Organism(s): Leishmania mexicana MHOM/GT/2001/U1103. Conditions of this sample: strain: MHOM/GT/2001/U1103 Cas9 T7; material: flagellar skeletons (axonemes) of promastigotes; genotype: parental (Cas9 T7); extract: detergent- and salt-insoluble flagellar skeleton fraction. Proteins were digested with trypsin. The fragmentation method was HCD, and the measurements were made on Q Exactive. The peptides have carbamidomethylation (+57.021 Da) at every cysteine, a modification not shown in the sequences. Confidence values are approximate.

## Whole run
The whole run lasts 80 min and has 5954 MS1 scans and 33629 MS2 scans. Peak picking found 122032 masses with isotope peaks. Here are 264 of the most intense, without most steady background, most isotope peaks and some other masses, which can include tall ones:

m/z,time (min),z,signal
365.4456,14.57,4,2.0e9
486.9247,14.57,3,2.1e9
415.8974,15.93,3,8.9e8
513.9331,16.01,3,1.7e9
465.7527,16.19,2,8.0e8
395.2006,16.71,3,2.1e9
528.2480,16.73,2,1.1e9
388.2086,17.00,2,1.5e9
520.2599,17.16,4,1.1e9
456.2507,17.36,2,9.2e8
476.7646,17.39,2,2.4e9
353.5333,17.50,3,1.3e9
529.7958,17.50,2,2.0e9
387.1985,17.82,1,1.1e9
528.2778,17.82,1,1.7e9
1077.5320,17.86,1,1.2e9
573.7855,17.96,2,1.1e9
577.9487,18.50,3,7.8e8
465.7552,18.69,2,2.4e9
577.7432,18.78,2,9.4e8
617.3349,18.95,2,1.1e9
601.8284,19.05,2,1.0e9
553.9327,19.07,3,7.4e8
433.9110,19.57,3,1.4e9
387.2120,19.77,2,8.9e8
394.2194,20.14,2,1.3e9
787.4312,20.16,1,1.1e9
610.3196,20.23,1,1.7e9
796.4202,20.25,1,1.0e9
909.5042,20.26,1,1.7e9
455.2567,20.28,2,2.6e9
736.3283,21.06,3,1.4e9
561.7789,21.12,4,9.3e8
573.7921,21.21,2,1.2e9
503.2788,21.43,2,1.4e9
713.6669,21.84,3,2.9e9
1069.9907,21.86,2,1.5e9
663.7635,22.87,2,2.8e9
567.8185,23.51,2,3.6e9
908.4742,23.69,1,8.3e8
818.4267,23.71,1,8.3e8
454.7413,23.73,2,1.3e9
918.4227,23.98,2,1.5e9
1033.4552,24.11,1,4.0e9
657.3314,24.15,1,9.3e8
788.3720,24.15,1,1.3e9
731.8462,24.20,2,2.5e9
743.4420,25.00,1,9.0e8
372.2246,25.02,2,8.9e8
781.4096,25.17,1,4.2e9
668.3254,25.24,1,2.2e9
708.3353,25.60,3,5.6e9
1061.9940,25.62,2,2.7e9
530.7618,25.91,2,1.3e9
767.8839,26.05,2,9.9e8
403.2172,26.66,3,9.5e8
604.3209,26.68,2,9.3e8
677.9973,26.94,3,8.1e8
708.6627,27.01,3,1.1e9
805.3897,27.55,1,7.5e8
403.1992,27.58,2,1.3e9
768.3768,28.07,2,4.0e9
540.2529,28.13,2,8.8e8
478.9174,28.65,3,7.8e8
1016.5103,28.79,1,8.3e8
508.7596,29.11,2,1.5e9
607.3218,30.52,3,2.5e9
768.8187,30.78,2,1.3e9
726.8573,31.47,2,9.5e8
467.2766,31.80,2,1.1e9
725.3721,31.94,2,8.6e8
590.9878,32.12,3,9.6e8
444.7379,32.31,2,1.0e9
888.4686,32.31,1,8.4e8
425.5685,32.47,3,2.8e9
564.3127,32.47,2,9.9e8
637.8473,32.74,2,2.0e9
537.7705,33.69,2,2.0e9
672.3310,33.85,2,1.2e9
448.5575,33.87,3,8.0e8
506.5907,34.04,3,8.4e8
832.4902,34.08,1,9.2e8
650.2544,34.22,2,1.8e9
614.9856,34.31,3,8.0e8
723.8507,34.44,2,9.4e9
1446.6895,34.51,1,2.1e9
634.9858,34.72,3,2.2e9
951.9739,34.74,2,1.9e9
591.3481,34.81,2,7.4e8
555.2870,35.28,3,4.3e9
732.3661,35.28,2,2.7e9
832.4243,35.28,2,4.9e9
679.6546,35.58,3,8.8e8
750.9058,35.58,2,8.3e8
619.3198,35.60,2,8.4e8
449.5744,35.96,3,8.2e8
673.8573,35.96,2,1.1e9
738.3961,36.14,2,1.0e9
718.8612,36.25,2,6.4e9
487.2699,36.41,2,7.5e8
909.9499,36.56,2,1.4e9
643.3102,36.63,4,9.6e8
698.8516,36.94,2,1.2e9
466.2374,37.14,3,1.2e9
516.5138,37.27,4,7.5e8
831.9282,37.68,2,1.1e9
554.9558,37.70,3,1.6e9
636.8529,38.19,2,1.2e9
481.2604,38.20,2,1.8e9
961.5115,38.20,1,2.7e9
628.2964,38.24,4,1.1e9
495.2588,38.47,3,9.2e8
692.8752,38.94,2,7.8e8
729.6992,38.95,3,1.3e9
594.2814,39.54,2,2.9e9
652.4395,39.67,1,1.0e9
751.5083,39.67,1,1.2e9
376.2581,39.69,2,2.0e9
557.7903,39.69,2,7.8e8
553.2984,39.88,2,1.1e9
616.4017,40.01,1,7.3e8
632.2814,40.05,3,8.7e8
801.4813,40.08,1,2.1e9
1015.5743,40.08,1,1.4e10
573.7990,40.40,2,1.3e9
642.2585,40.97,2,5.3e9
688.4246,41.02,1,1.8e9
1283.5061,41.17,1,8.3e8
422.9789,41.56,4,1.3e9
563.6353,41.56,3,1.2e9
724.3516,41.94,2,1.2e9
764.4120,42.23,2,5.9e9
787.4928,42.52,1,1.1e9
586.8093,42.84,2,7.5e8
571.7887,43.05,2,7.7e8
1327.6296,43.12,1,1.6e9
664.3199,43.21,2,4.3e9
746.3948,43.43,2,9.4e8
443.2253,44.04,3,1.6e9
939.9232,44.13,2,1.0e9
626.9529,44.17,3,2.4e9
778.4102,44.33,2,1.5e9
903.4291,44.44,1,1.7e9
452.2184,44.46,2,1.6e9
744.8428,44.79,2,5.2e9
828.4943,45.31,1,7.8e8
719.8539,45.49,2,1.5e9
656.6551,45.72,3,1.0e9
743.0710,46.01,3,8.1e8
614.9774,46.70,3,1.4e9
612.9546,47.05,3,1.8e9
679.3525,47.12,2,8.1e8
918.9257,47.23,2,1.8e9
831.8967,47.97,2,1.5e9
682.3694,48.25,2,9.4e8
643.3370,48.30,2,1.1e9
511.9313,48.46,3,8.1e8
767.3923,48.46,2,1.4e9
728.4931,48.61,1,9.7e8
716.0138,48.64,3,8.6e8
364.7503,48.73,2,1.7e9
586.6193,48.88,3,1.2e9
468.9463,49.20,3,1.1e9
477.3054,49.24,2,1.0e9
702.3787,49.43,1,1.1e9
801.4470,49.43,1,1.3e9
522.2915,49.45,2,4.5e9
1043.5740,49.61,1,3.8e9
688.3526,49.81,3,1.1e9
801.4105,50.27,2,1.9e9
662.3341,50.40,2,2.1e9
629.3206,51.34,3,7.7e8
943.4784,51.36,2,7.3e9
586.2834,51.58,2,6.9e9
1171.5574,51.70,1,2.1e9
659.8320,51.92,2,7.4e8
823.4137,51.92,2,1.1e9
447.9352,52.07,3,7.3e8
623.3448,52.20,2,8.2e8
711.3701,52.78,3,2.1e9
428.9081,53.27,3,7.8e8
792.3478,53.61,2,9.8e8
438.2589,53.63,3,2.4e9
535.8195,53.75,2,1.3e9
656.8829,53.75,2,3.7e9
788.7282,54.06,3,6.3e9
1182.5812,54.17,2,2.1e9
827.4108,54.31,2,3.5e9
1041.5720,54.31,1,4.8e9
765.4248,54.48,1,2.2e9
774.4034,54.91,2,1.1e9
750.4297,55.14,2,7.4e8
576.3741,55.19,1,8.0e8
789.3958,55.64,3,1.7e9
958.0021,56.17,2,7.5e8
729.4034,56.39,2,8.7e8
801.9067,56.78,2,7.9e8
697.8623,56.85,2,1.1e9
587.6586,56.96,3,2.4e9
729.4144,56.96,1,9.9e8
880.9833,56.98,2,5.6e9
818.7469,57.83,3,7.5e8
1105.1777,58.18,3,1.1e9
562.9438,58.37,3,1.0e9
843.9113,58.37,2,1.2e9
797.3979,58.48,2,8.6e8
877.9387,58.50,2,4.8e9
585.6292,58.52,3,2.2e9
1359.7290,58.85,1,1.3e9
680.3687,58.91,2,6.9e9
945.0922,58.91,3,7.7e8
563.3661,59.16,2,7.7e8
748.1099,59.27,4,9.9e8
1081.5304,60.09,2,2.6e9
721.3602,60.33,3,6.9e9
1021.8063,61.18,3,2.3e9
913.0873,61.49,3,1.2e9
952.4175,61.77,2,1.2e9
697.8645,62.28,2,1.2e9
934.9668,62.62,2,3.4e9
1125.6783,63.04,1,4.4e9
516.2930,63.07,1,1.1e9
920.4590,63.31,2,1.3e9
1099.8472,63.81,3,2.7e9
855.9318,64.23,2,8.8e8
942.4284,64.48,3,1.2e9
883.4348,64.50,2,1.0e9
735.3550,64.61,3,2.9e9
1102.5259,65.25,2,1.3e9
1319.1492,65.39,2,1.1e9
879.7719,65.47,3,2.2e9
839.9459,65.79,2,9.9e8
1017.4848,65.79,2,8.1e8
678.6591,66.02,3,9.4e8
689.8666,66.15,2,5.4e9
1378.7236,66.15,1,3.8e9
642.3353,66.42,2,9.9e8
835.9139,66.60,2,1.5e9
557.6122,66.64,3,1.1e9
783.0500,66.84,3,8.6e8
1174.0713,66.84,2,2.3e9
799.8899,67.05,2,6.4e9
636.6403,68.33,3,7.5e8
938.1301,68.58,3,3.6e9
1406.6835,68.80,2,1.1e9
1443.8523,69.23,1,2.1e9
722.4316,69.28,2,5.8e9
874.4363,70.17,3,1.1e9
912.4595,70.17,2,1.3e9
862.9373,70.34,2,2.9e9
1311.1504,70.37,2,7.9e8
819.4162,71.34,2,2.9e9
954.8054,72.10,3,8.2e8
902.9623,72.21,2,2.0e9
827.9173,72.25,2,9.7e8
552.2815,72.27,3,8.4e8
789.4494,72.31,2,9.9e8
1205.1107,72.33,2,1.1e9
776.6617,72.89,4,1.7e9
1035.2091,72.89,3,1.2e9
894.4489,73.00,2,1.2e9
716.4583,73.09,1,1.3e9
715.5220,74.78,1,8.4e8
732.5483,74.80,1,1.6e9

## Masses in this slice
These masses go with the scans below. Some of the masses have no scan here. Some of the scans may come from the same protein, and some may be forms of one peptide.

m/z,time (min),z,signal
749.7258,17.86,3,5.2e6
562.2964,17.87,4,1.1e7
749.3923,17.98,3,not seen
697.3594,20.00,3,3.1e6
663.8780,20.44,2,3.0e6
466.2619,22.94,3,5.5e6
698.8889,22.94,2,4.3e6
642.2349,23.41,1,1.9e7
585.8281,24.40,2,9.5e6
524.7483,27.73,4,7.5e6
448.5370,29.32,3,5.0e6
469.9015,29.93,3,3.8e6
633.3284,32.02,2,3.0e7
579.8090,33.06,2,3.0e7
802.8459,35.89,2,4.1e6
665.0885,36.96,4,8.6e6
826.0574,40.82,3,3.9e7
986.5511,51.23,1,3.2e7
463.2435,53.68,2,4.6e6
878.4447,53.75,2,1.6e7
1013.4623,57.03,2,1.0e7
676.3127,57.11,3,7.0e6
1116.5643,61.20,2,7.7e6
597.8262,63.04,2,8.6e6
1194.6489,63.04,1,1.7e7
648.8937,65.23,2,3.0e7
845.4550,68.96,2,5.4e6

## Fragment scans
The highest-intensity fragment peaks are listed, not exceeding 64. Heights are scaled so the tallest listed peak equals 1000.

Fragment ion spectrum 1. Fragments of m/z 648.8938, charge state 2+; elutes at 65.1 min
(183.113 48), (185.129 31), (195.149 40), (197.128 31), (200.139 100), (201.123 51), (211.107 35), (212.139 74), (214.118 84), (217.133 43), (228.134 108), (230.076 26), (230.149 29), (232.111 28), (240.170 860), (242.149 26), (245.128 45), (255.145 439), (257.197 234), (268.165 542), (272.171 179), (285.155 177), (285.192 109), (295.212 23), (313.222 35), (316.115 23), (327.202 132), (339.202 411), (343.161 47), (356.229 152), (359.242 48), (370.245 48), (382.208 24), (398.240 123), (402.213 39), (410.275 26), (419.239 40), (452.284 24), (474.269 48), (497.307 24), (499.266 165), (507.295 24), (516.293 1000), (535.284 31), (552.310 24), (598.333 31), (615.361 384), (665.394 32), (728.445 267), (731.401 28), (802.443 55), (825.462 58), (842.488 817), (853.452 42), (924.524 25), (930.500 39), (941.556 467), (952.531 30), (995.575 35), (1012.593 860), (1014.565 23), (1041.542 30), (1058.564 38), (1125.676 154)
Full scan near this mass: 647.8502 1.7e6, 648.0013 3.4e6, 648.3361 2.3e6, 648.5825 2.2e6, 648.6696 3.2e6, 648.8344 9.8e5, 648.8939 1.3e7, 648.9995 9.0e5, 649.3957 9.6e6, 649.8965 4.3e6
Leading candidate: VERALLVVQNR (0.25)
Source protein: Uncharacterized protein (LMXM_32_2170, E9B455), if the peptide is right
Peak annotations:
m/z 201.123: a2
m/z 211.107: b2-H2O
m/z 327.202: int VVQ
m/z 499.266: y4-NH3
m/z 516.293: y4
m/z 552.310: b5-NH3
m/z 598.333: y5-NH3
m/z 615.361: y5
m/z 665.394: b6-NH3
m/z 728.445: y6
Probable co-eluting peptide: LNDLEDALQQAKEDLAR/3 at m/z 648.00, with b2 228.134, b3 343.161, y3 359.242, y4 474.269, y6 731.401, y7 802.443, y8 930.500, y9 1058.564

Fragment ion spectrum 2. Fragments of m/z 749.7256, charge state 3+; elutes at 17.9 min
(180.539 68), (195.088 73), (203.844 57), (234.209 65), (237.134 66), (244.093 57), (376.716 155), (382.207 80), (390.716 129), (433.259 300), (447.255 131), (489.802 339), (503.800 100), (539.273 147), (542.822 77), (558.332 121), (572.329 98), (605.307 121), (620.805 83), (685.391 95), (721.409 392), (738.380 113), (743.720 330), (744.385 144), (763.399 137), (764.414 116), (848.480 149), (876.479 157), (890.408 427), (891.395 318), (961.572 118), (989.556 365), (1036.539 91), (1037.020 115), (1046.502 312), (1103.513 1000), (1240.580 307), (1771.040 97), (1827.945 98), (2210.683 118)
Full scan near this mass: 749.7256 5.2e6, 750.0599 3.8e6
Leading candidate: RRPNQQLLHGGVGNNTGSANR at M+1 (0.90)
Source protein: EIF3-interacting protein-like protein (LMXM_36_0250, E9ASE2)
Peak annotations:
m/z 195.088: int HG
m/z 382.207: b6-NH3^2+
m/z 390.716: b6^2+
m/z 447.255: b7^2+
m/z 503.800: b8^2+
m/z 572.329: b9^2+
m/z 605.307: y6
m/z 743.720: precursor-NH3^3+
m/z 763.399: b6-NH3
m/z 764.414: b14^2+
m/z 876.479: b7-NH3
m/z 890.408: y9
m/z 989.556: b8-NH3
m/z 1036.539: b20^2+
m/z 1037.020: y20-NH3^2+
m/z 1046.502: y11
m/z 1103.513: y12
m/z 1240.580: y13

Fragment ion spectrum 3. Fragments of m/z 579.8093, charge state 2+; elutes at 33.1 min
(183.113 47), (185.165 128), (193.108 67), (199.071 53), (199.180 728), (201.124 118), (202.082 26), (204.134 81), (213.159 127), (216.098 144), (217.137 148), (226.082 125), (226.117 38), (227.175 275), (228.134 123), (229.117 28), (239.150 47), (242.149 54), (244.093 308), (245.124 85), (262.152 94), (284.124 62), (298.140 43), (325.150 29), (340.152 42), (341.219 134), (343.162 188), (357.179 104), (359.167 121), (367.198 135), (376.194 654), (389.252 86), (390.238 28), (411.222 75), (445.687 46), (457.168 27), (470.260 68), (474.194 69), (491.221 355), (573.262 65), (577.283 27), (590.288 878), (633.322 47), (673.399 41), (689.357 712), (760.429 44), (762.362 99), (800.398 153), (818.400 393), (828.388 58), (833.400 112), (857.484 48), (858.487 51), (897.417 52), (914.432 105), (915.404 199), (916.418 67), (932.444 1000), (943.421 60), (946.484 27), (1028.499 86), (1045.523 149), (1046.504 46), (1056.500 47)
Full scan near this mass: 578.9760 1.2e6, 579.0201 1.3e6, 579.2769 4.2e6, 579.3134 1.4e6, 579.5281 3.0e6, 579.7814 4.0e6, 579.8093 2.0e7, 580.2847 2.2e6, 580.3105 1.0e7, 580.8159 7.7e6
Leading candidate: LLNEVVDNSR (0.99)
Source protein: EIF3-interacting protein-like protein (LMXM_36_0250, E9ASE2)
Peak annotations:
m/z 199.180: a2
m/z 201.124: int EV-CO
m/z 202.082: int NS
m/z 216.098: int NE-CO
m/z 226.082: int NE-H2O
m/z 227.175: b2
m/z 228.134: int LN
m/z 229.117: int EV
m/z 244.093: int NE
m/z 245.124: y2-NH3
m/z 262.152: y2
m/z 325.150: int NEV-H2O
m/z 341.219: b3
m/z 343.162: int NEV
m/z 357.179: int LNE
m/z 359.167: y3-NH3
m/z 376.194: y3
m/z 470.260: b4
m/z 474.194: y4-NH3
m/z 491.221: y4
m/z 573.262: y5-NH3
m/z 590.288: y5
m/z 689.357: y6
m/z 818.400: y7
m/z 914.432: y8-H2O
m/z 932.444: y8
m/z 1028.499: y9-NH3
m/z 1045.523: y9

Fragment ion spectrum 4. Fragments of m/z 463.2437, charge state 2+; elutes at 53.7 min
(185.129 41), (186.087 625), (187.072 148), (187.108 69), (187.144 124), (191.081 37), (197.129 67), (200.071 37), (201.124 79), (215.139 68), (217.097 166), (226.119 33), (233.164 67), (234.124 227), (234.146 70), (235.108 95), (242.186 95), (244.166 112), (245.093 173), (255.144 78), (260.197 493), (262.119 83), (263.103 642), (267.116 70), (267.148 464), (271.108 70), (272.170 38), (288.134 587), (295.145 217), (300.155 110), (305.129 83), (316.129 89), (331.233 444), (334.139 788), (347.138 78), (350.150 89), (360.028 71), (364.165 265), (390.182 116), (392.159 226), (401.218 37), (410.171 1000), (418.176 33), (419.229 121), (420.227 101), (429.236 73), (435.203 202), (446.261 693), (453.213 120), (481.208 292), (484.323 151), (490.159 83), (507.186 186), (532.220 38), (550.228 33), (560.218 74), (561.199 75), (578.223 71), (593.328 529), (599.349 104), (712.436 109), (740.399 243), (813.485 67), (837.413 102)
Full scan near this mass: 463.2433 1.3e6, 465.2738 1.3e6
Leading candidate: ANFFDAIK (0.99)
Source protein: Activator of Hsp90 ATPase AHSA1-like N-terminal domain-containing protein (LMXM_18_0210, E9ARF8)
Peak annotations:
m/z 186.087: b2
m/z 242.186: y2-H2O
m/z 260.197: y2
m/z 300.155: int DAI
m/z 316.129: b3-NH3
m/z 331.233: y3
m/z 334.139: int FDA
m/z 410.171: int FFD
m/z 429.236: y4-NH3
m/z 446.261: y4
m/z 481.208: int FFDA
m/z 578.223: b5-NH3
m/z 593.328: y5
m/z 740.399: y6
m/z 837.413: y7-NH3

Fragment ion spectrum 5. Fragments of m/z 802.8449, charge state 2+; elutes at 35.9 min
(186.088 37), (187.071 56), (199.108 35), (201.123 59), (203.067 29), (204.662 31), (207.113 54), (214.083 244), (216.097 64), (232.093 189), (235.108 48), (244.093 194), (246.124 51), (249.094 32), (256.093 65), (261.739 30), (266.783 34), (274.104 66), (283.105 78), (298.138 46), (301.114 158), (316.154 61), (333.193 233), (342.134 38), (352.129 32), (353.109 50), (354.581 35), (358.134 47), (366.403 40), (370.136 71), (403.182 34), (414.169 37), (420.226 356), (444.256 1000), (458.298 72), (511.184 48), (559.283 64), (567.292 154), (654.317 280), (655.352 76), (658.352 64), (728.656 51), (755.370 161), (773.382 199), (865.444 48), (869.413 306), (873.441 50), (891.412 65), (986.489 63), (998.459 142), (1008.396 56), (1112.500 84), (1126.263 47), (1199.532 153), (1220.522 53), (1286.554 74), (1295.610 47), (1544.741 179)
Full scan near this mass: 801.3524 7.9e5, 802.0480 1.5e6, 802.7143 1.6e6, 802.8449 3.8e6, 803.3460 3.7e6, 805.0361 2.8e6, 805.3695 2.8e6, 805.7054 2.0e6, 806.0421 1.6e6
Leading candidate: SGSSSSNENTSFSWK (0.99)
Source protein: Activator of Hsp90 ATPase AHSA1-like N-terminal domain-containing protein (LMXM_18_0210, E9ARF8)
Peak annotations:
m/z 207.113: int SF-CO
m/z 214.083: b3-H2O
m/z 216.097: int NT
m/z 232.093: b3
m/z 235.108: int SF
m/z 244.093: int NE
m/z 301.114: b4-H2O
m/z 333.193: y2
m/z 358.134: int NEN
m/z 420.226: y3
m/z 567.292: y4
m/z 654.317: y5
m/z 755.370: y6
m/z 869.413: y7
m/z 998.459: y8
m/z 1112.500: y9
m/z 1199.532: y10
m/z 1286.554: y11
Probable co-eluting peptide: LSDAANCKPGPGSYNVDVDPTAR/3 at m/z 802.05, with b2 201.123, y4 444.256, y5 559.283, y6 658.352, y7 773.382, y9 986.489, y15 1544.741

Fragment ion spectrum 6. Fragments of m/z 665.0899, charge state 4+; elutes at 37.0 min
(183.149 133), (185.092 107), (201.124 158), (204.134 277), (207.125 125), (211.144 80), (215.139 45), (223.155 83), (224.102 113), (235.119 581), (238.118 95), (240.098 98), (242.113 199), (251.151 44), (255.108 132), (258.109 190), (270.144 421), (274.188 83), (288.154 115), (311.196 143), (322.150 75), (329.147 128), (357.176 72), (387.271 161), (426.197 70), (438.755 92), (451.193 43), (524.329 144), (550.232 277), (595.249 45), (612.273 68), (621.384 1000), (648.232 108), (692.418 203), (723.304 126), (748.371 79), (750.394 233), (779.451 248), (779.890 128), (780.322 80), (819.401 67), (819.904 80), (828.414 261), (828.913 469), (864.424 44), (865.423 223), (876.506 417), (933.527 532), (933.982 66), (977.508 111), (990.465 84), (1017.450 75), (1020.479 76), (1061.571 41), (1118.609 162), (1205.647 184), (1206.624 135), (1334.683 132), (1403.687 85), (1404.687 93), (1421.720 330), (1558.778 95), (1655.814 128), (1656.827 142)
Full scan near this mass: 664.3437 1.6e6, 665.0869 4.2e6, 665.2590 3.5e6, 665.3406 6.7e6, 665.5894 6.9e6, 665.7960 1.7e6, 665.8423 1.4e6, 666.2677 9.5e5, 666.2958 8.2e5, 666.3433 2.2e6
Leading candidate: SSLSSTAASPLPHSESGQGPSAPHLVR (0.99)
Source protein: Uncharacterized protein (LMXM_32_2170, E9B455)
Peak annotations:
m/z 183.149: int PL-CO
m/z 185.092: int SP
m/z 201.124: int SL
m/z 207.125: int PH-CO
m/z 211.144: int PL
m/z 223.155: int HL-CO
m/z 224.102: int GPS-H2O
m/z 235.119: int PH
m/z 242.113: int GPS
m/z 251.151: int HL
m/z 270.144: b3-H2O
m/z 274.188: y2
m/z 288.154: b3
m/z 311.196: y5^2+
m/z 322.150: int PHS
m/z 357.176: b4-H2O
m/z 387.271: y3
m/z 438.755: y8^2+
m/z 451.193: int PHSE
m/z 524.329: y4
m/z 595.249: int PHSESG
m/z 621.384: y5
m/z 692.418: y6
m/z 779.451: y7
m/z 779.890: y15^2+
m/z 819.401: y16-H2O^2+
m/z 819.904: y16-NH3^2+
m/z 828.414: y16^2+
m/z 828.913: y16^2+ iso1
m/z 876.506: y8
m/z 933.527: y9
m/z 1061.571: y10
m/z 1118.609: y11
m/z 1205.647: y12
m/z 1334.683: y13
m/z 1403.687: y14-H2O
m/z 1404.687: y14-NH3
m/z 1421.720: y14
m/z 1558.778: y15
m/z 1655.814: y16
m/z 1656.827: y16 iso1

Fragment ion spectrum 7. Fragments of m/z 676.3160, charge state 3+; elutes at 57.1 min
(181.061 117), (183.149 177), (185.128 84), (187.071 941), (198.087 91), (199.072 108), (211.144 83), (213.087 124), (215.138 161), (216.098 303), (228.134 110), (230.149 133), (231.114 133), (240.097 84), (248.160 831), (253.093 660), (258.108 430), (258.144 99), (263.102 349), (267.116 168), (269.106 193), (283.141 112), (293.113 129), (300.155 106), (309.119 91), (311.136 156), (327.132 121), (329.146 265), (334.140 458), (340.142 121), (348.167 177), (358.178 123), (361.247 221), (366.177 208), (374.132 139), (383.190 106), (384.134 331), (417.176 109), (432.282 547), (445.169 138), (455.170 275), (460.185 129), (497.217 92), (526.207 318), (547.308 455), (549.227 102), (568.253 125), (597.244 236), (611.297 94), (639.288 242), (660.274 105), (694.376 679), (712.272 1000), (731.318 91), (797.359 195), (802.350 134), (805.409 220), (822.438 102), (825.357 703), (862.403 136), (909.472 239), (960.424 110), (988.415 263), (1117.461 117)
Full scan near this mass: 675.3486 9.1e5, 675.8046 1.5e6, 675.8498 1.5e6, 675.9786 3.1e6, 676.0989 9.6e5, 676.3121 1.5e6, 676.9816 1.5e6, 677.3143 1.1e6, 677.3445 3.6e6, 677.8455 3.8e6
Leading candidate: DAAAMHDLYESQFDALTK at M+1 (0.99)
Source protein: EIF3-interacting protein-like protein (LMXM_36_0250, E9ASE2)
Peak annotations:
m/z 185.128: int AL
m/z 187.071: b2
m/z 198.087: int SQ-H2O
m/z 215.138: int LT
m/z 216.098: int SQ
m/z 230.149: y2-H2O
m/z 240.097: b3-H2O
m/z 248.160: y2
m/z 253.093: int HD
m/z 258.108: b3
m/z 263.102: int FD
m/z 269.106: int MH
m/z 293.113: int YE
m/z 300.155: int DAL
m/z 311.136: b4-H2O
m/z 329.146: b4
m/z 334.140: int FDA
m/z 340.142: int AMH
m/z 361.247: y3
m/z 366.177: int HDL
m/z 384.134: int MHD
m/z 432.282: y4
m/z 455.170: int AMHD
m/z 460.185: b5
m/z 497.217: int MHDL
m/z 547.308: y5
m/z 597.244: b6
m/z 694.376: y6
m/z 712.272: b7
m/z 797.359: a8
m/z 805.409: y7-NH3
m/z 822.438: y7
m/z 825.357: b8
m/z 909.472: y8
m/z 960.424: a9
m/z 988.415: b9
m/z 1117.461: b10

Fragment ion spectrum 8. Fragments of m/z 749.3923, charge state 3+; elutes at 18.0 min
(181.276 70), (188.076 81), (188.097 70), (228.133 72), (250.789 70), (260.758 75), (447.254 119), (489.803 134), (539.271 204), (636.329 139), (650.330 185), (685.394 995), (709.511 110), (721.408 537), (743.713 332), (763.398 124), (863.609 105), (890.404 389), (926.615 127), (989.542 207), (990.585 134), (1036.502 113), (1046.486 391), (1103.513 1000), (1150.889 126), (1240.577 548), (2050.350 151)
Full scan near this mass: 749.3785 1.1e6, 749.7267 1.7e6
Leading candidate: RRPNQQLLHGGVGNNTGSANR (0.90)
Source protein: EIF3-interacting protein-like protein (LMXM_36_0250, E9ASE2)
Peak annotations:
m/z 447.254: b7^2+
m/z 743.713: precursor-NH3^3+
m/z 763.398: b6-NH3
m/z 890.404: y9
m/z 1046.486: y11
m/z 1103.513: y12
m/z 1240.577: y13

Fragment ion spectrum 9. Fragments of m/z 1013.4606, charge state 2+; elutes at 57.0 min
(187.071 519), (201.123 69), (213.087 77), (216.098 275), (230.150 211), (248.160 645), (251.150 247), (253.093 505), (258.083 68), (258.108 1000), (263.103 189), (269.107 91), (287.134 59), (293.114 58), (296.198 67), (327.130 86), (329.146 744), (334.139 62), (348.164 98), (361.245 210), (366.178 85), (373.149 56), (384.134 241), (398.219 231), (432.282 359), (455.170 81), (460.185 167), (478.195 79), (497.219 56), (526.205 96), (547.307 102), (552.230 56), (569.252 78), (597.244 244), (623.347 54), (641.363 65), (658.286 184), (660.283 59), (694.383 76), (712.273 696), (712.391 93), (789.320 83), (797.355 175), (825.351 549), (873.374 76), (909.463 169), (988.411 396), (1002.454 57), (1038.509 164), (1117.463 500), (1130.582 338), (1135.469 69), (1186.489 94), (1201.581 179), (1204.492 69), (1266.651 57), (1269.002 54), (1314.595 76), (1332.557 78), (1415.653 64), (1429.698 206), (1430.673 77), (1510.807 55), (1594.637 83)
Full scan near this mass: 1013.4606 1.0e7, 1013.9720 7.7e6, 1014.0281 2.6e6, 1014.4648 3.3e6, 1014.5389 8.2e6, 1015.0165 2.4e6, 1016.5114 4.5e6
Leading candidate: DAAAMHDLYESQFDALTK (0.99)
Source protein: EIF3-interacting protein-like protein (LMXM_36_0250, E9ASE2)
Peak annotations:
m/z 187.071: b2
m/z 216.098: int SQ
m/z 230.150: y2-H2O
m/z 248.160: y2
m/z 253.093: int HD
m/z 258.108: b3
m/z 263.103: int FD
m/z 269.107: int MH
m/z 293.114: int YE
m/z 329.146: b4
m/z 334.139: int FDA
m/z 361.245: y3
m/z 366.178: int HDL
m/z 384.134: int MHD
m/z 432.282: y4
m/z 455.170: int AMHD
m/z 460.185: b5
m/z 478.195: int SQFD
m/z 497.219: int MHDL
m/z 547.307: y5
m/z 569.252: a6
m/z 597.244: b6
m/z 694.383: y6
m/z 712.273: b7
m/z 789.320: b14-NH3^2+
m/z 797.355: a8
m/z 825.351: b8
m/z 909.463: y8
m/z 988.411: b9
m/z 1038.509: y9
m/z 1117.463: b10
m/z 1186.489: b11-H2O
m/z 1201.581: y10
m/z 1204.492: b11
m/z 1332.557: b12
m/z 1429.698: y12
m/z 1594.637: b14

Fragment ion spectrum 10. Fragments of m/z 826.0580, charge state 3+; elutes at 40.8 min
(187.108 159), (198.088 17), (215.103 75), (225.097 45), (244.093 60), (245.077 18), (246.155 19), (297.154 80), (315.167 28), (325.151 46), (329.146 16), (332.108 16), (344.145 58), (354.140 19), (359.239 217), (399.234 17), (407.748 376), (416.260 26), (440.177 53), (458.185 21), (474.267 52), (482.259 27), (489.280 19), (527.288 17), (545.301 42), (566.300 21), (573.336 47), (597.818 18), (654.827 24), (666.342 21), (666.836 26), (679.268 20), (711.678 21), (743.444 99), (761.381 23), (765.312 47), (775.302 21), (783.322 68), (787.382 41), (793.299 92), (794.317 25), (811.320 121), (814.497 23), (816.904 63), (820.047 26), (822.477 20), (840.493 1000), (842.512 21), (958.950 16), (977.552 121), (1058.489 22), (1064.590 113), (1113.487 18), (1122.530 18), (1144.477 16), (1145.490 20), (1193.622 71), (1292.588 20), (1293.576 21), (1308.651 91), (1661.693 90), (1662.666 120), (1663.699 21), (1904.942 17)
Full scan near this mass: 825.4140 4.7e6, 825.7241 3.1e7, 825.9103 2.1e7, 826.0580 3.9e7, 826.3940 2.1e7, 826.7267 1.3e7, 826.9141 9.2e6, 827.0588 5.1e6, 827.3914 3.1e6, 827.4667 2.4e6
Leading candidate: DVEAQQSDRDAEMADLREQLR at M+1 (0.90)
Source protein: Flagellar attachment zone protein 1 conserved domain-containing protein (LMXM_22_1320, E9AVW4)
Peak annotations:
m/z 187.108: a2
m/z 215.103: b2
m/z 329.146: int EAQ
m/z 344.145: b3
m/z 399.234: y3-NH3
m/z 407.748: y6^2+
m/z 416.260: y3
m/z 527.288: y4-H2O
m/z 545.301: y4
m/z 566.300: y9^2+
m/z 666.342: y11^2+
m/z 765.312: b14-NH3^2+
m/z 787.382: y20^3+
m/z 814.497: y6
m/z 820.047: precursor-NH3^3+
m/z 1122.530: y19-NH3^2+
m/z 1144.477: b10
m/z 1145.490: b10 iso1
m/z 1661.693: b15
Probable co-eluting peptide: EGGVDESHPGLVDLAR/2 at m/z 825.91, with b3 244.093, y2 246.155, y3 359.239, b5 458.185, y4 474.267, y5 573.336, y7 743.444, b8 811.320, y8 840.493, y9 977.552, y10 1064.590, y11 1193.622, y12 1308.651

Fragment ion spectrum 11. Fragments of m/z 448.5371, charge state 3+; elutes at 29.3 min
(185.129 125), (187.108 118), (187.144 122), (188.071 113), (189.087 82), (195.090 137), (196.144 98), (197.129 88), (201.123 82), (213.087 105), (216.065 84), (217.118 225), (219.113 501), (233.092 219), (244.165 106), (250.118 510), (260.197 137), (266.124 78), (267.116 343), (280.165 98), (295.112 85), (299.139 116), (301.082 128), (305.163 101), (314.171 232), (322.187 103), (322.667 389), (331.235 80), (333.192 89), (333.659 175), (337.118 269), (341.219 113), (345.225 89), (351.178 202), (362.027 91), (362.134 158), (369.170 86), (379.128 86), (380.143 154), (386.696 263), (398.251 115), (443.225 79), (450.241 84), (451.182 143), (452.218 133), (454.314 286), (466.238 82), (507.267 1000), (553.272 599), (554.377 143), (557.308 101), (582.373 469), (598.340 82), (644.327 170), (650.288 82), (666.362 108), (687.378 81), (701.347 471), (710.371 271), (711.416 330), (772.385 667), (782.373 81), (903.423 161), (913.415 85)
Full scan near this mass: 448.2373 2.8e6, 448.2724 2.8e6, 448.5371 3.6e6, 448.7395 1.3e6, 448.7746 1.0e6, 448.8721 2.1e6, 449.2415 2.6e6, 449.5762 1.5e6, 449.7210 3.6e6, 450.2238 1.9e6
Leading candidate: NYYMAGHGQFR (0.99)
Source protein: EIF3-interacting protein-like protein (LMXM_36_0250, E9ASE2)
Peak annotations:
m/z 250.118: a2
m/z 266.124: int AGH
m/z 305.163: y2-NH3
m/z 322.187: y2
m/z 322.667: y5^2+
m/z 351.178: y6^2+
m/z 386.696: y7^2+
m/z 452.218: y8^2+
m/z 507.267: y4
m/z 644.327: y5
m/z 701.347: y6
m/z 772.385: y7
m/z 903.423: y8

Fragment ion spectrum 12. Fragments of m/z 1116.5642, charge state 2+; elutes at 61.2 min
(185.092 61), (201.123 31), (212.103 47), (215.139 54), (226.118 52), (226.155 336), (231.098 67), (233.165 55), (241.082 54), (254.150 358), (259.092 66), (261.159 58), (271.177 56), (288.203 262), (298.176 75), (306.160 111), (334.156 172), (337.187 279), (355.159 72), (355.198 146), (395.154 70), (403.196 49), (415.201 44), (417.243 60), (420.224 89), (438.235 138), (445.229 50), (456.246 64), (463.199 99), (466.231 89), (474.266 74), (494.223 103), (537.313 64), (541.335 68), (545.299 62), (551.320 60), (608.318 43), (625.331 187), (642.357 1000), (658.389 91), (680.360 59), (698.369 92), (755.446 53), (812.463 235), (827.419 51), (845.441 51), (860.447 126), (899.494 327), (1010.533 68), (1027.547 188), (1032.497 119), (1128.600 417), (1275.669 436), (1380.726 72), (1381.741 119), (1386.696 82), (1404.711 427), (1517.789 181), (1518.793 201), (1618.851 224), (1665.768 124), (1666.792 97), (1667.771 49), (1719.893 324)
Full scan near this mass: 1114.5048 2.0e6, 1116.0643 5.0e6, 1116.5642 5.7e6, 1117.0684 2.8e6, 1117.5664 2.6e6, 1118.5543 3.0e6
Leading candidate: EEPGVTTLEFTQSGIPAGELR at M+1 (0.99)
Source protein: Activator of Hsp90 ATPase AHSA1-like N-terminal domain-containing protein (LMXM_18_0210, E9ARF8)
Peak annotations:
m/z 201.123: int VT
m/z 215.139: int TL
m/z 226.118: int PAG
m/z 231.098: a2
m/z 241.082: b2-H2O
m/z 254.150: int PGV
m/z 259.092: b2
m/z 271.177: y2-NH3
m/z 288.203: y2
m/z 355.159: int PAGE
m/z 355.198: int PGVT
m/z 395.154: b4-H2O
m/z 417.243: y3
m/z 445.229: int TTLE
m/z 456.246: int PGVTT
m/z 474.266: y4
m/z 494.223: b5-H2O
m/z 545.299: y5
m/z 625.331: y6-NH3
m/z 642.357: y6
m/z 755.446: y7
m/z 812.463: y8
m/z 827.419: b8
m/z 860.447: y16^2+
m/z 899.494: y9
m/z 1010.533: y10-NH3
m/z 1027.547: y10
m/z 1128.600: y11
m/z 1275.669: y12
m/z 1386.696: y13-H2O
m/z 1404.711: y13
m/z 1517.789: y14
m/z 1518.793: y14 iso1
m/z 1618.851: y15
m/z 1719.893: y16

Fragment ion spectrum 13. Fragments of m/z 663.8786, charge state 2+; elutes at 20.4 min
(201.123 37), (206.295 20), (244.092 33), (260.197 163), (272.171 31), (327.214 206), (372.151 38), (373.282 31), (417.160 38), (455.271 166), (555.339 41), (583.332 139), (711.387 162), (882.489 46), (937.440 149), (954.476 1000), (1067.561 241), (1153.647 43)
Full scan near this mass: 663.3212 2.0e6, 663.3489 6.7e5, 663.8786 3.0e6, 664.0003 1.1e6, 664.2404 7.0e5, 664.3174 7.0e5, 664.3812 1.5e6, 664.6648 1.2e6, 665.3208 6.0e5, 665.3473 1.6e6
Leading candidate: RAVQQQQDIIK (0.99)
Source protein: EIF3-interacting protein-like protein (LMXM_36_0250, E9ASE2)
Peak annotations:
m/z 244.092: int QD
m/z 260.197: y2
m/z 327.214: b3
m/z 372.151: int QQD
m/z 373.282: y3
m/z 455.271: b4
m/z 555.339: a5
m/z 583.332: b5
m/z 711.387: b6
m/z 937.440: b8-NH3
m/z 954.476: b8
m/z 1067.561: b9

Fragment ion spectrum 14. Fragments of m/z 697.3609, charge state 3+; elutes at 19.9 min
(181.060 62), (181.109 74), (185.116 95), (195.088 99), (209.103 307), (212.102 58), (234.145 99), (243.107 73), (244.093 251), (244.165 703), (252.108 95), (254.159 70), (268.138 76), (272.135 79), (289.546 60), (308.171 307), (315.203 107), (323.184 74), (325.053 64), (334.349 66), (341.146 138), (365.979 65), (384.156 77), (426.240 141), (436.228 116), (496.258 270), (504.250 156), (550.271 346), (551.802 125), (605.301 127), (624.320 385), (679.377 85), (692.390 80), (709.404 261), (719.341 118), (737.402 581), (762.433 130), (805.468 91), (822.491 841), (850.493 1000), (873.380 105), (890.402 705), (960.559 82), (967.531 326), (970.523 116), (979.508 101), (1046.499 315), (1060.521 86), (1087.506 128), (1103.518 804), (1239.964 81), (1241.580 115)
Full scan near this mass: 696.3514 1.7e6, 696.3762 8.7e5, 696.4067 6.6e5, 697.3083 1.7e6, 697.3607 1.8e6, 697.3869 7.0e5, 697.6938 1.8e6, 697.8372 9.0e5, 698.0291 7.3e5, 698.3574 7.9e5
Against scan 8, this peptide measures about 156.09 Da lighter. Recurring here: scan 8's y9, y11 and y12.
Leading candidate: RPNQQLLHGGVGNNTGSANR (0.99)
Source protein: EIF3-interacting protein-like protein (LMXM_36_0250, E9ASE2)
Peak annotations:
m/z 195.088: int HG
m/z 212.102: int PN
m/z 243.107: int NQ
m/z 252.108: int HGG
m/z 254.159: b2
m/z 272.135: y2-NH3
m/z 308.171: int LHG
m/z 496.258: b4
m/z 504.250: y5
m/z 605.301: y6
m/z 624.320: b5
m/z 709.404: a6
m/z 719.341: y7
m/z 737.402: b6
m/z 822.491: a7
m/z 850.493: b7
m/z 873.380: y9-NH3
m/z 890.402: y9
m/z 970.523: b8-NH3
m/z 1046.499: y11
m/z 1103.518: y12

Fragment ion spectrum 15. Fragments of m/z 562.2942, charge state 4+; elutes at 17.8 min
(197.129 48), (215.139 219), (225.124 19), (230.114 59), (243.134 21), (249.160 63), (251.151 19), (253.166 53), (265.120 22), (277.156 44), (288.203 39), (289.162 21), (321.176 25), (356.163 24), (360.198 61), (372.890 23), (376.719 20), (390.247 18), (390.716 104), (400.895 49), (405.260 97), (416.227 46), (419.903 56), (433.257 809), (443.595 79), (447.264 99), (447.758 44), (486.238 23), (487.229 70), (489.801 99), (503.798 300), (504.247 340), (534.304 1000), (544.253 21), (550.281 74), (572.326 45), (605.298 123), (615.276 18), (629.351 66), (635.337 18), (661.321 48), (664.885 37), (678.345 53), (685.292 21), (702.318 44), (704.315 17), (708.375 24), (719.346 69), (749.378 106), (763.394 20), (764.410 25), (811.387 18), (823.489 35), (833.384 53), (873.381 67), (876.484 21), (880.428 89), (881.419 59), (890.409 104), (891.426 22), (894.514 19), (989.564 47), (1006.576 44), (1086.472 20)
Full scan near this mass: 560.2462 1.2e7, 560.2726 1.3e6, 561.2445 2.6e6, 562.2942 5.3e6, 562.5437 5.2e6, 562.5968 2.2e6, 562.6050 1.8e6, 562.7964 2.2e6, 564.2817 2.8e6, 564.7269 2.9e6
Compared with scan 14, this peptide measures about 156.09 Da heavier. Recurring here: that scan's y5, y6, y7 and y9. Moved by the same mass: scan 14's b7 to 1006.576 (b8 here).
Leading candidate: RRPNQQLLHGGVGNNTGSANR (0.99)
Source protein: EIF3-interacting protein-like protein (LMXM_36_0250, E9ASE2)
Peak annotations:
m/z 289.162: y2
m/z 360.198: y3
m/z 390.716: b6^2+
m/z 400.895: b10^3+
m/z 419.903: b11^3+
m/z 447.264: b7^2+
m/z 486.238: y5-H2O
m/z 487.229: y5-NH3
m/z 503.798: b8^2+
m/z 504.247: y5
m/z 572.326: b9^2+
m/z 605.298: y6
m/z 629.351: b11^2+
m/z 635.337: b5-NH3
m/z 702.318: y7-NH3
m/z 719.346: y7
m/z 763.394: b6-NH3
m/z 764.410: b14^2+
m/z 833.384: y8
m/z 873.381: y9-NH3
m/z 876.484: b7-NH3
m/z 890.409: y9
m/z 989.564: b8-NH3
m/z 1006.576: b8
m/z 1086.472: y12-NH3

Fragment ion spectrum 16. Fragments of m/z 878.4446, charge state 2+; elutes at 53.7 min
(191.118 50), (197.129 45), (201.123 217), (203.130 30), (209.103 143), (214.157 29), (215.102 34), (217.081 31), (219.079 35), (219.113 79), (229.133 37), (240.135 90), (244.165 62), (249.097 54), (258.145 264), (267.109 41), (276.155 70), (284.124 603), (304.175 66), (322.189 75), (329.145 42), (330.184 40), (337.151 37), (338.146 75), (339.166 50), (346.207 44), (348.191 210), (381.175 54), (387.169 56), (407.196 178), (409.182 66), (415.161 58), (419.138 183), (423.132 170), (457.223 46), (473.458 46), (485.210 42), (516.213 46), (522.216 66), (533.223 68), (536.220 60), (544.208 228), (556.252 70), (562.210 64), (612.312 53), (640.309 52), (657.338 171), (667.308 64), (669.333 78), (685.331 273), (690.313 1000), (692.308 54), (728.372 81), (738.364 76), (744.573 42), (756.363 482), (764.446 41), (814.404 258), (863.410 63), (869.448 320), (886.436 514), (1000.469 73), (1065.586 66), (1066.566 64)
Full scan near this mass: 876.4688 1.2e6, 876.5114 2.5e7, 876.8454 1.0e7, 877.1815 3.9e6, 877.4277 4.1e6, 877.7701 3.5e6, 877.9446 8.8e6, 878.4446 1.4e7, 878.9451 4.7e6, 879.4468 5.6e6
Leading candidate: SIFAEHAIPVPADMEK at M+1 (0.99)
Source protein: Activator of Hsp90 ATPase AHSA1-like N-terminal domain-containing protein (LMXM_18_0210, E9ARF8)
Peak annotations:
m/z 191.118: int FA-CO
m/z 197.129: int PV
m/z 201.123: b2
m/z 209.103: int HA
m/z 219.113: int FA
m/z 249.097: int EH-H2O
m/z 258.145: y2-H2O
m/z 267.109: int EH
m/z 276.155: y2
m/z 284.124: int PAD
m/z 322.189: int HAI
m/z 330.184: b3-H2O
m/z 338.146: int AEH
m/z 348.191: b3
m/z 407.196: y3
m/z 409.182: int AEHA
m/z 522.216: y4
m/z 544.208: int PADME
m/z 657.338: a6
m/z 685.331: b6
m/z 690.313: y6
m/z 728.372: a7
m/z 738.364: b7-H2O
m/z 756.363: b7
m/z 869.448: b8
m/z 886.436: y8
m/z 1065.586: b10

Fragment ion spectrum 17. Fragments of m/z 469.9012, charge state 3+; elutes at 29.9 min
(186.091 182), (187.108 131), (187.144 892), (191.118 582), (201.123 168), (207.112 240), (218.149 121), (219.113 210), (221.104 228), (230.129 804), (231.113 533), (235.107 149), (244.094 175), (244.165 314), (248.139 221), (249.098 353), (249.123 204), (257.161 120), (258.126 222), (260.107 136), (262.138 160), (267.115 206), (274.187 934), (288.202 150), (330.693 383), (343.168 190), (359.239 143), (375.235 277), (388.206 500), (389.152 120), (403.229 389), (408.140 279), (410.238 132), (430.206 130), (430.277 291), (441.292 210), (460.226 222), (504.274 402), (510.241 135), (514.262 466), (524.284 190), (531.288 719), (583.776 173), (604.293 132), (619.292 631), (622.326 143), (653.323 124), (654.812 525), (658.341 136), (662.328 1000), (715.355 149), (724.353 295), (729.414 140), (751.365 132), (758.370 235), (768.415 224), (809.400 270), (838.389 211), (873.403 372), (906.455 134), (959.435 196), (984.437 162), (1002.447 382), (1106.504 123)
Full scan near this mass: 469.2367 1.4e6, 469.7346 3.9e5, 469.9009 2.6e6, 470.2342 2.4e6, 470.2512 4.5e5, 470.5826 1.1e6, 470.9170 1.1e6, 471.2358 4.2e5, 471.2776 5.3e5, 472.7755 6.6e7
Leading candidate: VAAFEDDRESLR (0.99)
Source protein: EIF3-interacting protein-like protein (LMXM_36_0250, E9ASE2)
Peak annotations:
m/z 288.202: y2
m/z 330.693: y5^2+
m/z 375.235: y3
m/z 388.206: y6^2+
m/z 504.274: y4
m/z 510.241: y8^2+
m/z 583.776: y9^2+
m/z 619.292: y10^2+
m/z 654.812: y11^2+
m/z 873.403: y7-NH3
m/z 1002.447: y8-NH3

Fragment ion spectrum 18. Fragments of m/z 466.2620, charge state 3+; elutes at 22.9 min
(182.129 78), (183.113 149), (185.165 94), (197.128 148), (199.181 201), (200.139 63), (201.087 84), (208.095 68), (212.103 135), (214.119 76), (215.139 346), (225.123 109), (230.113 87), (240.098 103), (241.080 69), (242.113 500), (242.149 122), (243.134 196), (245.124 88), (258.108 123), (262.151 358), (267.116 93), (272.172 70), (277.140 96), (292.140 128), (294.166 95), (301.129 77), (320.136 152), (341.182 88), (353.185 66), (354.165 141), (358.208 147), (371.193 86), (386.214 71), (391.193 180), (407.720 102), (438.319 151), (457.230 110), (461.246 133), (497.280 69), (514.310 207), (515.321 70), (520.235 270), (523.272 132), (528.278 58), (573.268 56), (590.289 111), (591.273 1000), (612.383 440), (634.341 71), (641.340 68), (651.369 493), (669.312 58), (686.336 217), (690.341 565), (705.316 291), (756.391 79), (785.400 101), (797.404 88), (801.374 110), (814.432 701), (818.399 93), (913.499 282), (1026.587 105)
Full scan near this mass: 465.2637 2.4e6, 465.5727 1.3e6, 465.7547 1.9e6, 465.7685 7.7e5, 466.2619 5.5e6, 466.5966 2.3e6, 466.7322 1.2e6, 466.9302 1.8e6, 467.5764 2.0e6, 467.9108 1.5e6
Leading candidate: LQELVYHRPNK (0.99)
Source protein: Dynein heavy chain (LMXM_26_2410, E9AYM2)
Peak annotations:
m/z 225.123: b2-NH3
m/z 242.149: b2
m/z 341.182: y3-NH3
m/z 353.185: b3-H2O
m/z 354.165: b3-NH3
m/z 358.208: y3
m/z 371.193: b3
m/z 407.720: y6^2+
m/z 457.230: int YHR
m/z 497.280: y4-NH3
m/z 514.310: y4
m/z 634.341: y5-NH3
m/z 651.369: y5
m/z 797.404: y6-NH3
m/z 814.432: y6
m/z 913.499: y7
m/z 1026.587: y8
Probable co-eluting peptide: LLDEAGTGR/2 at m/z 466.25, with y5 461.246, y6 590.289, y7 705.316, y8 818.399

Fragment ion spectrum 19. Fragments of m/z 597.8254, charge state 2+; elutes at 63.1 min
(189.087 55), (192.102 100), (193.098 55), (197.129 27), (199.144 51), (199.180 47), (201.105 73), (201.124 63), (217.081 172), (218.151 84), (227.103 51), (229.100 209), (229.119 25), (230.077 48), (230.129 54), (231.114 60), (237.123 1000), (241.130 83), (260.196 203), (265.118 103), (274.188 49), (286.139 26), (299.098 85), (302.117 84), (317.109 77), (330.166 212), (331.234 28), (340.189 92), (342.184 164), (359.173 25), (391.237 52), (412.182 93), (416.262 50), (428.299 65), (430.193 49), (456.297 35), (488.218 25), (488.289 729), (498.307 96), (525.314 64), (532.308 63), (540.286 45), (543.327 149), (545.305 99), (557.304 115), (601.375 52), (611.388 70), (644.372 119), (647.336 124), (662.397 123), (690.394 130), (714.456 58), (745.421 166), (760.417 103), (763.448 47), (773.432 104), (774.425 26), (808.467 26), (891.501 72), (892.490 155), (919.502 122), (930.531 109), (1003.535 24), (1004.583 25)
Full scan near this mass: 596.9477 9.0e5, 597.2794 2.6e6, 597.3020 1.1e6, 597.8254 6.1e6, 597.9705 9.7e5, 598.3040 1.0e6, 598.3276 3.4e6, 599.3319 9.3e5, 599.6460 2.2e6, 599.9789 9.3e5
Leading candidate: TYSELLPMLK (0.99)
Source protein: EIF3-interacting protein-like protein (LMXM_36_0250, E9ASE2)
Peak annotations:
m/z 237.123: a2
m/z 260.196: y2
m/z 265.118: b2
m/z 330.166: int SEL
m/z 342.184: int LPM
m/z 391.237: y3
m/z 488.289: y4
m/z 601.375: y5
m/z 714.456: y6
m/z 930.531: y8
Probable co-eluting peptide: TRVVSFTQLIDNSIAK/3 at m/z 598.00, with y2 218.151, y3 331.234, y5 532.308, b5 543.327, y6 647.336, b6 690.394, y7 760.417, b8 919.502

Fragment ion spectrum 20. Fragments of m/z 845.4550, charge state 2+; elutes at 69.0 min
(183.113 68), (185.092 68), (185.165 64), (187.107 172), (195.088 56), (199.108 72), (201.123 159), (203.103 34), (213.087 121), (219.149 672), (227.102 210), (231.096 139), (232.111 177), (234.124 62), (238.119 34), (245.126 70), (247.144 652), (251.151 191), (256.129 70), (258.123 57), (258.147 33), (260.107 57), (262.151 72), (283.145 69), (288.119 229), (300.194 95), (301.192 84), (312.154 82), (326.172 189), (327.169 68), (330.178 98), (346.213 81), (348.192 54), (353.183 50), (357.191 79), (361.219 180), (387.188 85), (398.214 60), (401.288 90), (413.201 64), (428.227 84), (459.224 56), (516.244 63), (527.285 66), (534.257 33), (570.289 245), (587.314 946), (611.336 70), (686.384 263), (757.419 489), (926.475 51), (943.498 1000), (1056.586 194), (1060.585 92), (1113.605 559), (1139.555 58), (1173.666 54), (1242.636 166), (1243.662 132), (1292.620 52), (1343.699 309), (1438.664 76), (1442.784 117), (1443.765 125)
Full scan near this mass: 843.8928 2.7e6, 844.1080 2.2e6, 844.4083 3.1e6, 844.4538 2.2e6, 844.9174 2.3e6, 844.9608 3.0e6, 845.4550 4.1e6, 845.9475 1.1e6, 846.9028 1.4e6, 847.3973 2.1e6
Leading candidate: VFVTEGIWAVPEVSR at M+1 (0.99)
Source protein: EIF3-interacting protein-like protein (LMXM_36_0250, E9ASE2)
Peak annotations:
m/z 183.113: int VT-H2O
m/z 187.107: int VS
m/z 199.108: int PE-CO
m/z 201.123: int VT
m/z 203.103: int TE-CO
m/z 213.087: int TE-H2O
m/z 219.149: a2
m/z 227.102: int PE
m/z 231.096: int TE
m/z 245.126: y2-NH3
m/z 247.144: b2
m/z 258.123: int WA
m/z 262.151: y2
m/z 288.119: int TEG
m/z 326.172: int VPE
m/z 330.178: int FVT-H2O
m/z 346.213: b3
m/z 348.192: int FVT
m/z 357.191: int GIW
m/z 361.219: y3
m/z 387.188: int VTEG
m/z 413.201: int PEVS
m/z 428.227: int GIWA
m/z 570.289: y5-NH3
m/z 587.314: y5
m/z 686.384: y6
m/z 757.419: y7
m/z 926.475: y8-NH3
m/z 943.498: y8
m/z 1056.586: y9
m/z 1113.605: y10
m/z 1343.699: y12

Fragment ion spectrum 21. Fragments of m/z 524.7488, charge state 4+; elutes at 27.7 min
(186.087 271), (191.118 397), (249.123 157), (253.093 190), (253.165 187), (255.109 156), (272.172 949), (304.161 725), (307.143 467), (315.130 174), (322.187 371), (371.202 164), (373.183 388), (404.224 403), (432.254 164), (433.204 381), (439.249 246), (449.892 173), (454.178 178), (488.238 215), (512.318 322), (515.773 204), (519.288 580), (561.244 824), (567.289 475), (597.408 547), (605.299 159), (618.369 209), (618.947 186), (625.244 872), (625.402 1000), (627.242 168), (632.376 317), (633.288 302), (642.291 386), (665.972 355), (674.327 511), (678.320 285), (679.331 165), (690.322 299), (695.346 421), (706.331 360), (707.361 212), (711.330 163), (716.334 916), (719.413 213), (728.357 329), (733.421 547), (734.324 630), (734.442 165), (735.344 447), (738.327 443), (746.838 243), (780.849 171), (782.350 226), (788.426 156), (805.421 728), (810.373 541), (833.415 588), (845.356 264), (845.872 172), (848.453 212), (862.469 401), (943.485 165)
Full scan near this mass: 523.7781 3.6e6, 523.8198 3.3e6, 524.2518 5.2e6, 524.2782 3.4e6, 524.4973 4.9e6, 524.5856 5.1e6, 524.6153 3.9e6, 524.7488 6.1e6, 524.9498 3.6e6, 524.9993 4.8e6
Leading candidate: VAAFEDDRESLRTGDEER at M+1 (0.60)
Source protein: EIF3-interacting protein-like protein (LMXM_36_0250, E9ASE2), if the peptide is right
Peak annotations:
m/z 304.161: y2
m/z 433.204: y3
m/z 449.892: y11^3+
m/z 633.288: b6
m/z 642.291: y16^3+
m/z 665.972: y17^3+
m/z 674.327: y11^2+
m/z 695.346: b12^2+
m/z 780.849: y13-NH3^2+

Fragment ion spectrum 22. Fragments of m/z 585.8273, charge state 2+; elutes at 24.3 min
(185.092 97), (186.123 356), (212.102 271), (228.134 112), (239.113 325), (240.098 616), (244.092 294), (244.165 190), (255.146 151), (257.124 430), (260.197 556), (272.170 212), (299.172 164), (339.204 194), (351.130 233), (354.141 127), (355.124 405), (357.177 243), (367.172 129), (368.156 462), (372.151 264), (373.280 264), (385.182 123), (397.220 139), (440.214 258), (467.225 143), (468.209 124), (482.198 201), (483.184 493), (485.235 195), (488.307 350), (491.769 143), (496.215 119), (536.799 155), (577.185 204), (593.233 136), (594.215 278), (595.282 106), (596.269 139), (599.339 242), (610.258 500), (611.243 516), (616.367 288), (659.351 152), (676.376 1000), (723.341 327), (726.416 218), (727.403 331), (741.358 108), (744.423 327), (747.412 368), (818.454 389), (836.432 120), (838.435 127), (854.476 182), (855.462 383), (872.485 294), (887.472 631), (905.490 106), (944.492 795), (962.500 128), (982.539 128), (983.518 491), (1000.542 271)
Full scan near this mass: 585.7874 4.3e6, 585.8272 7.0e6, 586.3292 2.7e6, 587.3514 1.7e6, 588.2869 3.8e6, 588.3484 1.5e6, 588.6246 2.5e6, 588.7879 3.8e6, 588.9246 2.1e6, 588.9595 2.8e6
Compared with scan 13, the neutral mass is about 156.10 Da lighter. The peaks in common include scan 13's y2 and y3. Shifted by that mass: that scan's b4 to 299.172 (b3 here).
Leading candidate: AVQQQQDIIK (0.99)
Source protein: EIF3-interacting protein-like protein (LMXM_36_0250, E9ASE2)
Peak annotations:
m/z 260.197: y2
m/z 299.172: b3
m/z 357.177: int QDI
m/z 372.151: int QQD
m/z 373.280: y3
m/z 385.182: int QQQ
m/z 485.235: int QQDI
m/z 488.307: y4
m/z 491.769: y8-H2O^2+
m/z 599.339: y5-NH3
m/z 616.367: y5
m/z 726.416: y6-H2O
m/z 727.403: y6-NH3
m/z 744.423: y6
m/z 854.476: y7-H2O
m/z 855.462: y7-NH3
m/z 872.485: y7
m/z 982.539: y8-H2O
m/z 983.518: y8-NH3
m/z 1000.542: y8

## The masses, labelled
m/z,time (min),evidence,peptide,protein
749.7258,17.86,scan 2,RRPNQQLLHGGVGNNTGSANR at M+1,EIF3-interacting protein-like protein (E9ASE2)
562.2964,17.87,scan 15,RRPNQQLLHGGVGNNTGSANR,EIF3-interacting protein-like protein (E9ASE2)
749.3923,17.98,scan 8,RRPNQQLLHGGVGNNTGSANR,EIF3-interacting protein-like protein (E9ASE2)
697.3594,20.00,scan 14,RPNQQLLHGGVGNNTGSANR,EIF3-interacting protein-like protein (E9ASE2)
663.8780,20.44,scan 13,RAVQQQQDIIK,EIF3-interacting protein-like protein (E9ASE2)
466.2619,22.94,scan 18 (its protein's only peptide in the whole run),LQELVYHRPNK,Dynein heavy chain (E9AYM2) (rests on one peptide)
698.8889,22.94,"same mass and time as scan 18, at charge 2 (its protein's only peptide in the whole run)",LQELVYHRPNK,Dynein heavy chain (E9AYM2) (rests on one peptide)
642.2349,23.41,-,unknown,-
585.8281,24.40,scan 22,AVQQQQDIIK,EIF3-interacting protein-like protein (E9ASE2)
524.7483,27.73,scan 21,VAAFEDDRESLRTGDEER at M+1 (uncertain),"EIF3-interacting protein-like protein (E9ASE2), if the peptide is right"
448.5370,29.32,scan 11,NYYMAGHGQFR,EIF3-interacting protein-like protein (E9ASE2)
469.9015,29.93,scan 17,VAAFEDDRESLR,EIF3-interacting protein-like protein (E9ASE2)
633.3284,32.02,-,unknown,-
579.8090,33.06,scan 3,LLNEVVDNSR,EIF3-interacting protein-like protein (E9ASE2)
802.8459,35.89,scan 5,SGSSSSNENTSFSWK,Activator of Hsp90 ATPase AHSA1-like N-terminal domain-containing protein (E9ARF8)
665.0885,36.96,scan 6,SSLSSTAASPLPHSESGQGPSAPHLVR,Uncharacterized protein (E9B455)
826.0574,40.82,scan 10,DVEAQQSDRDAEMADLREQLR at M+1,Flagellar attachment zone protein 1 conserved domain-containing protein (E9AVW4)
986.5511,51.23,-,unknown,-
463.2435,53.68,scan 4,ANFFDAIK,Activator of Hsp90 ATPase AHSA1-like N-terminal domain-containing protein (E9ARF8)
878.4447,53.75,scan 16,SIFAEHAIPVPADMEK at M+1,Activator of Hsp90 ATPase AHSA1-like N-terminal domain-containing protein (E9ARF8)
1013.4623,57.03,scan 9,DAAAMHDLYESQFDALTK,EIF3-interacting protein-like protein (E9ASE2)
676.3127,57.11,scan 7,DAAAMHDLYESQFDALTK at M+1,EIF3-interacting protein-like protein (E9ASE2)
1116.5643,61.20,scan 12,EEPGVTTLEFTQSGIPAGELR at M+1,Activator of Hsp90 ATPase AHSA1-like N-terminal domain-containing protein (E9ARF8)
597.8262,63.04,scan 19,TYSELLPMLK,EIF3-interacting protein-like protein (E9ASE2)
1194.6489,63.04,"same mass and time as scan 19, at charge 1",TYSELLPMLK,EIF3-interacting protein-like protein (E9ASE2)
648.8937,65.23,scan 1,VERALLVVQNR (only a guess),"Uncharacterized protein (E9B455), if the peptide is right"
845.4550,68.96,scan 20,VFVTEGIWAVPEVSR at M+1,EIF3-interacting protein-like protein (E9ASE2)

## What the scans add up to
- Scans 2, 3, 7, 8, 9, 11, 13, 14, 15, 17, 19, 20 and 22: 10 peptides of EIF3-interacting protein-like protein (LMXM_36_0250, E9ASE2). These scans cover residues 30-58, 108-117, 144-168, 309-320, 364-374 and 496-516 of its 544 residues. Scan 21 may belong here too.
- Scans 4, 5, 12 and 16: 4 peptides of Activator of Hsp90 ATPase AHSA1-like N-terminal domain-containing protein (LMXM_18_0210, E9ARF8). These scans cover residues 42-57, 211-225, 307-327 and 335-342 of its 352 residues.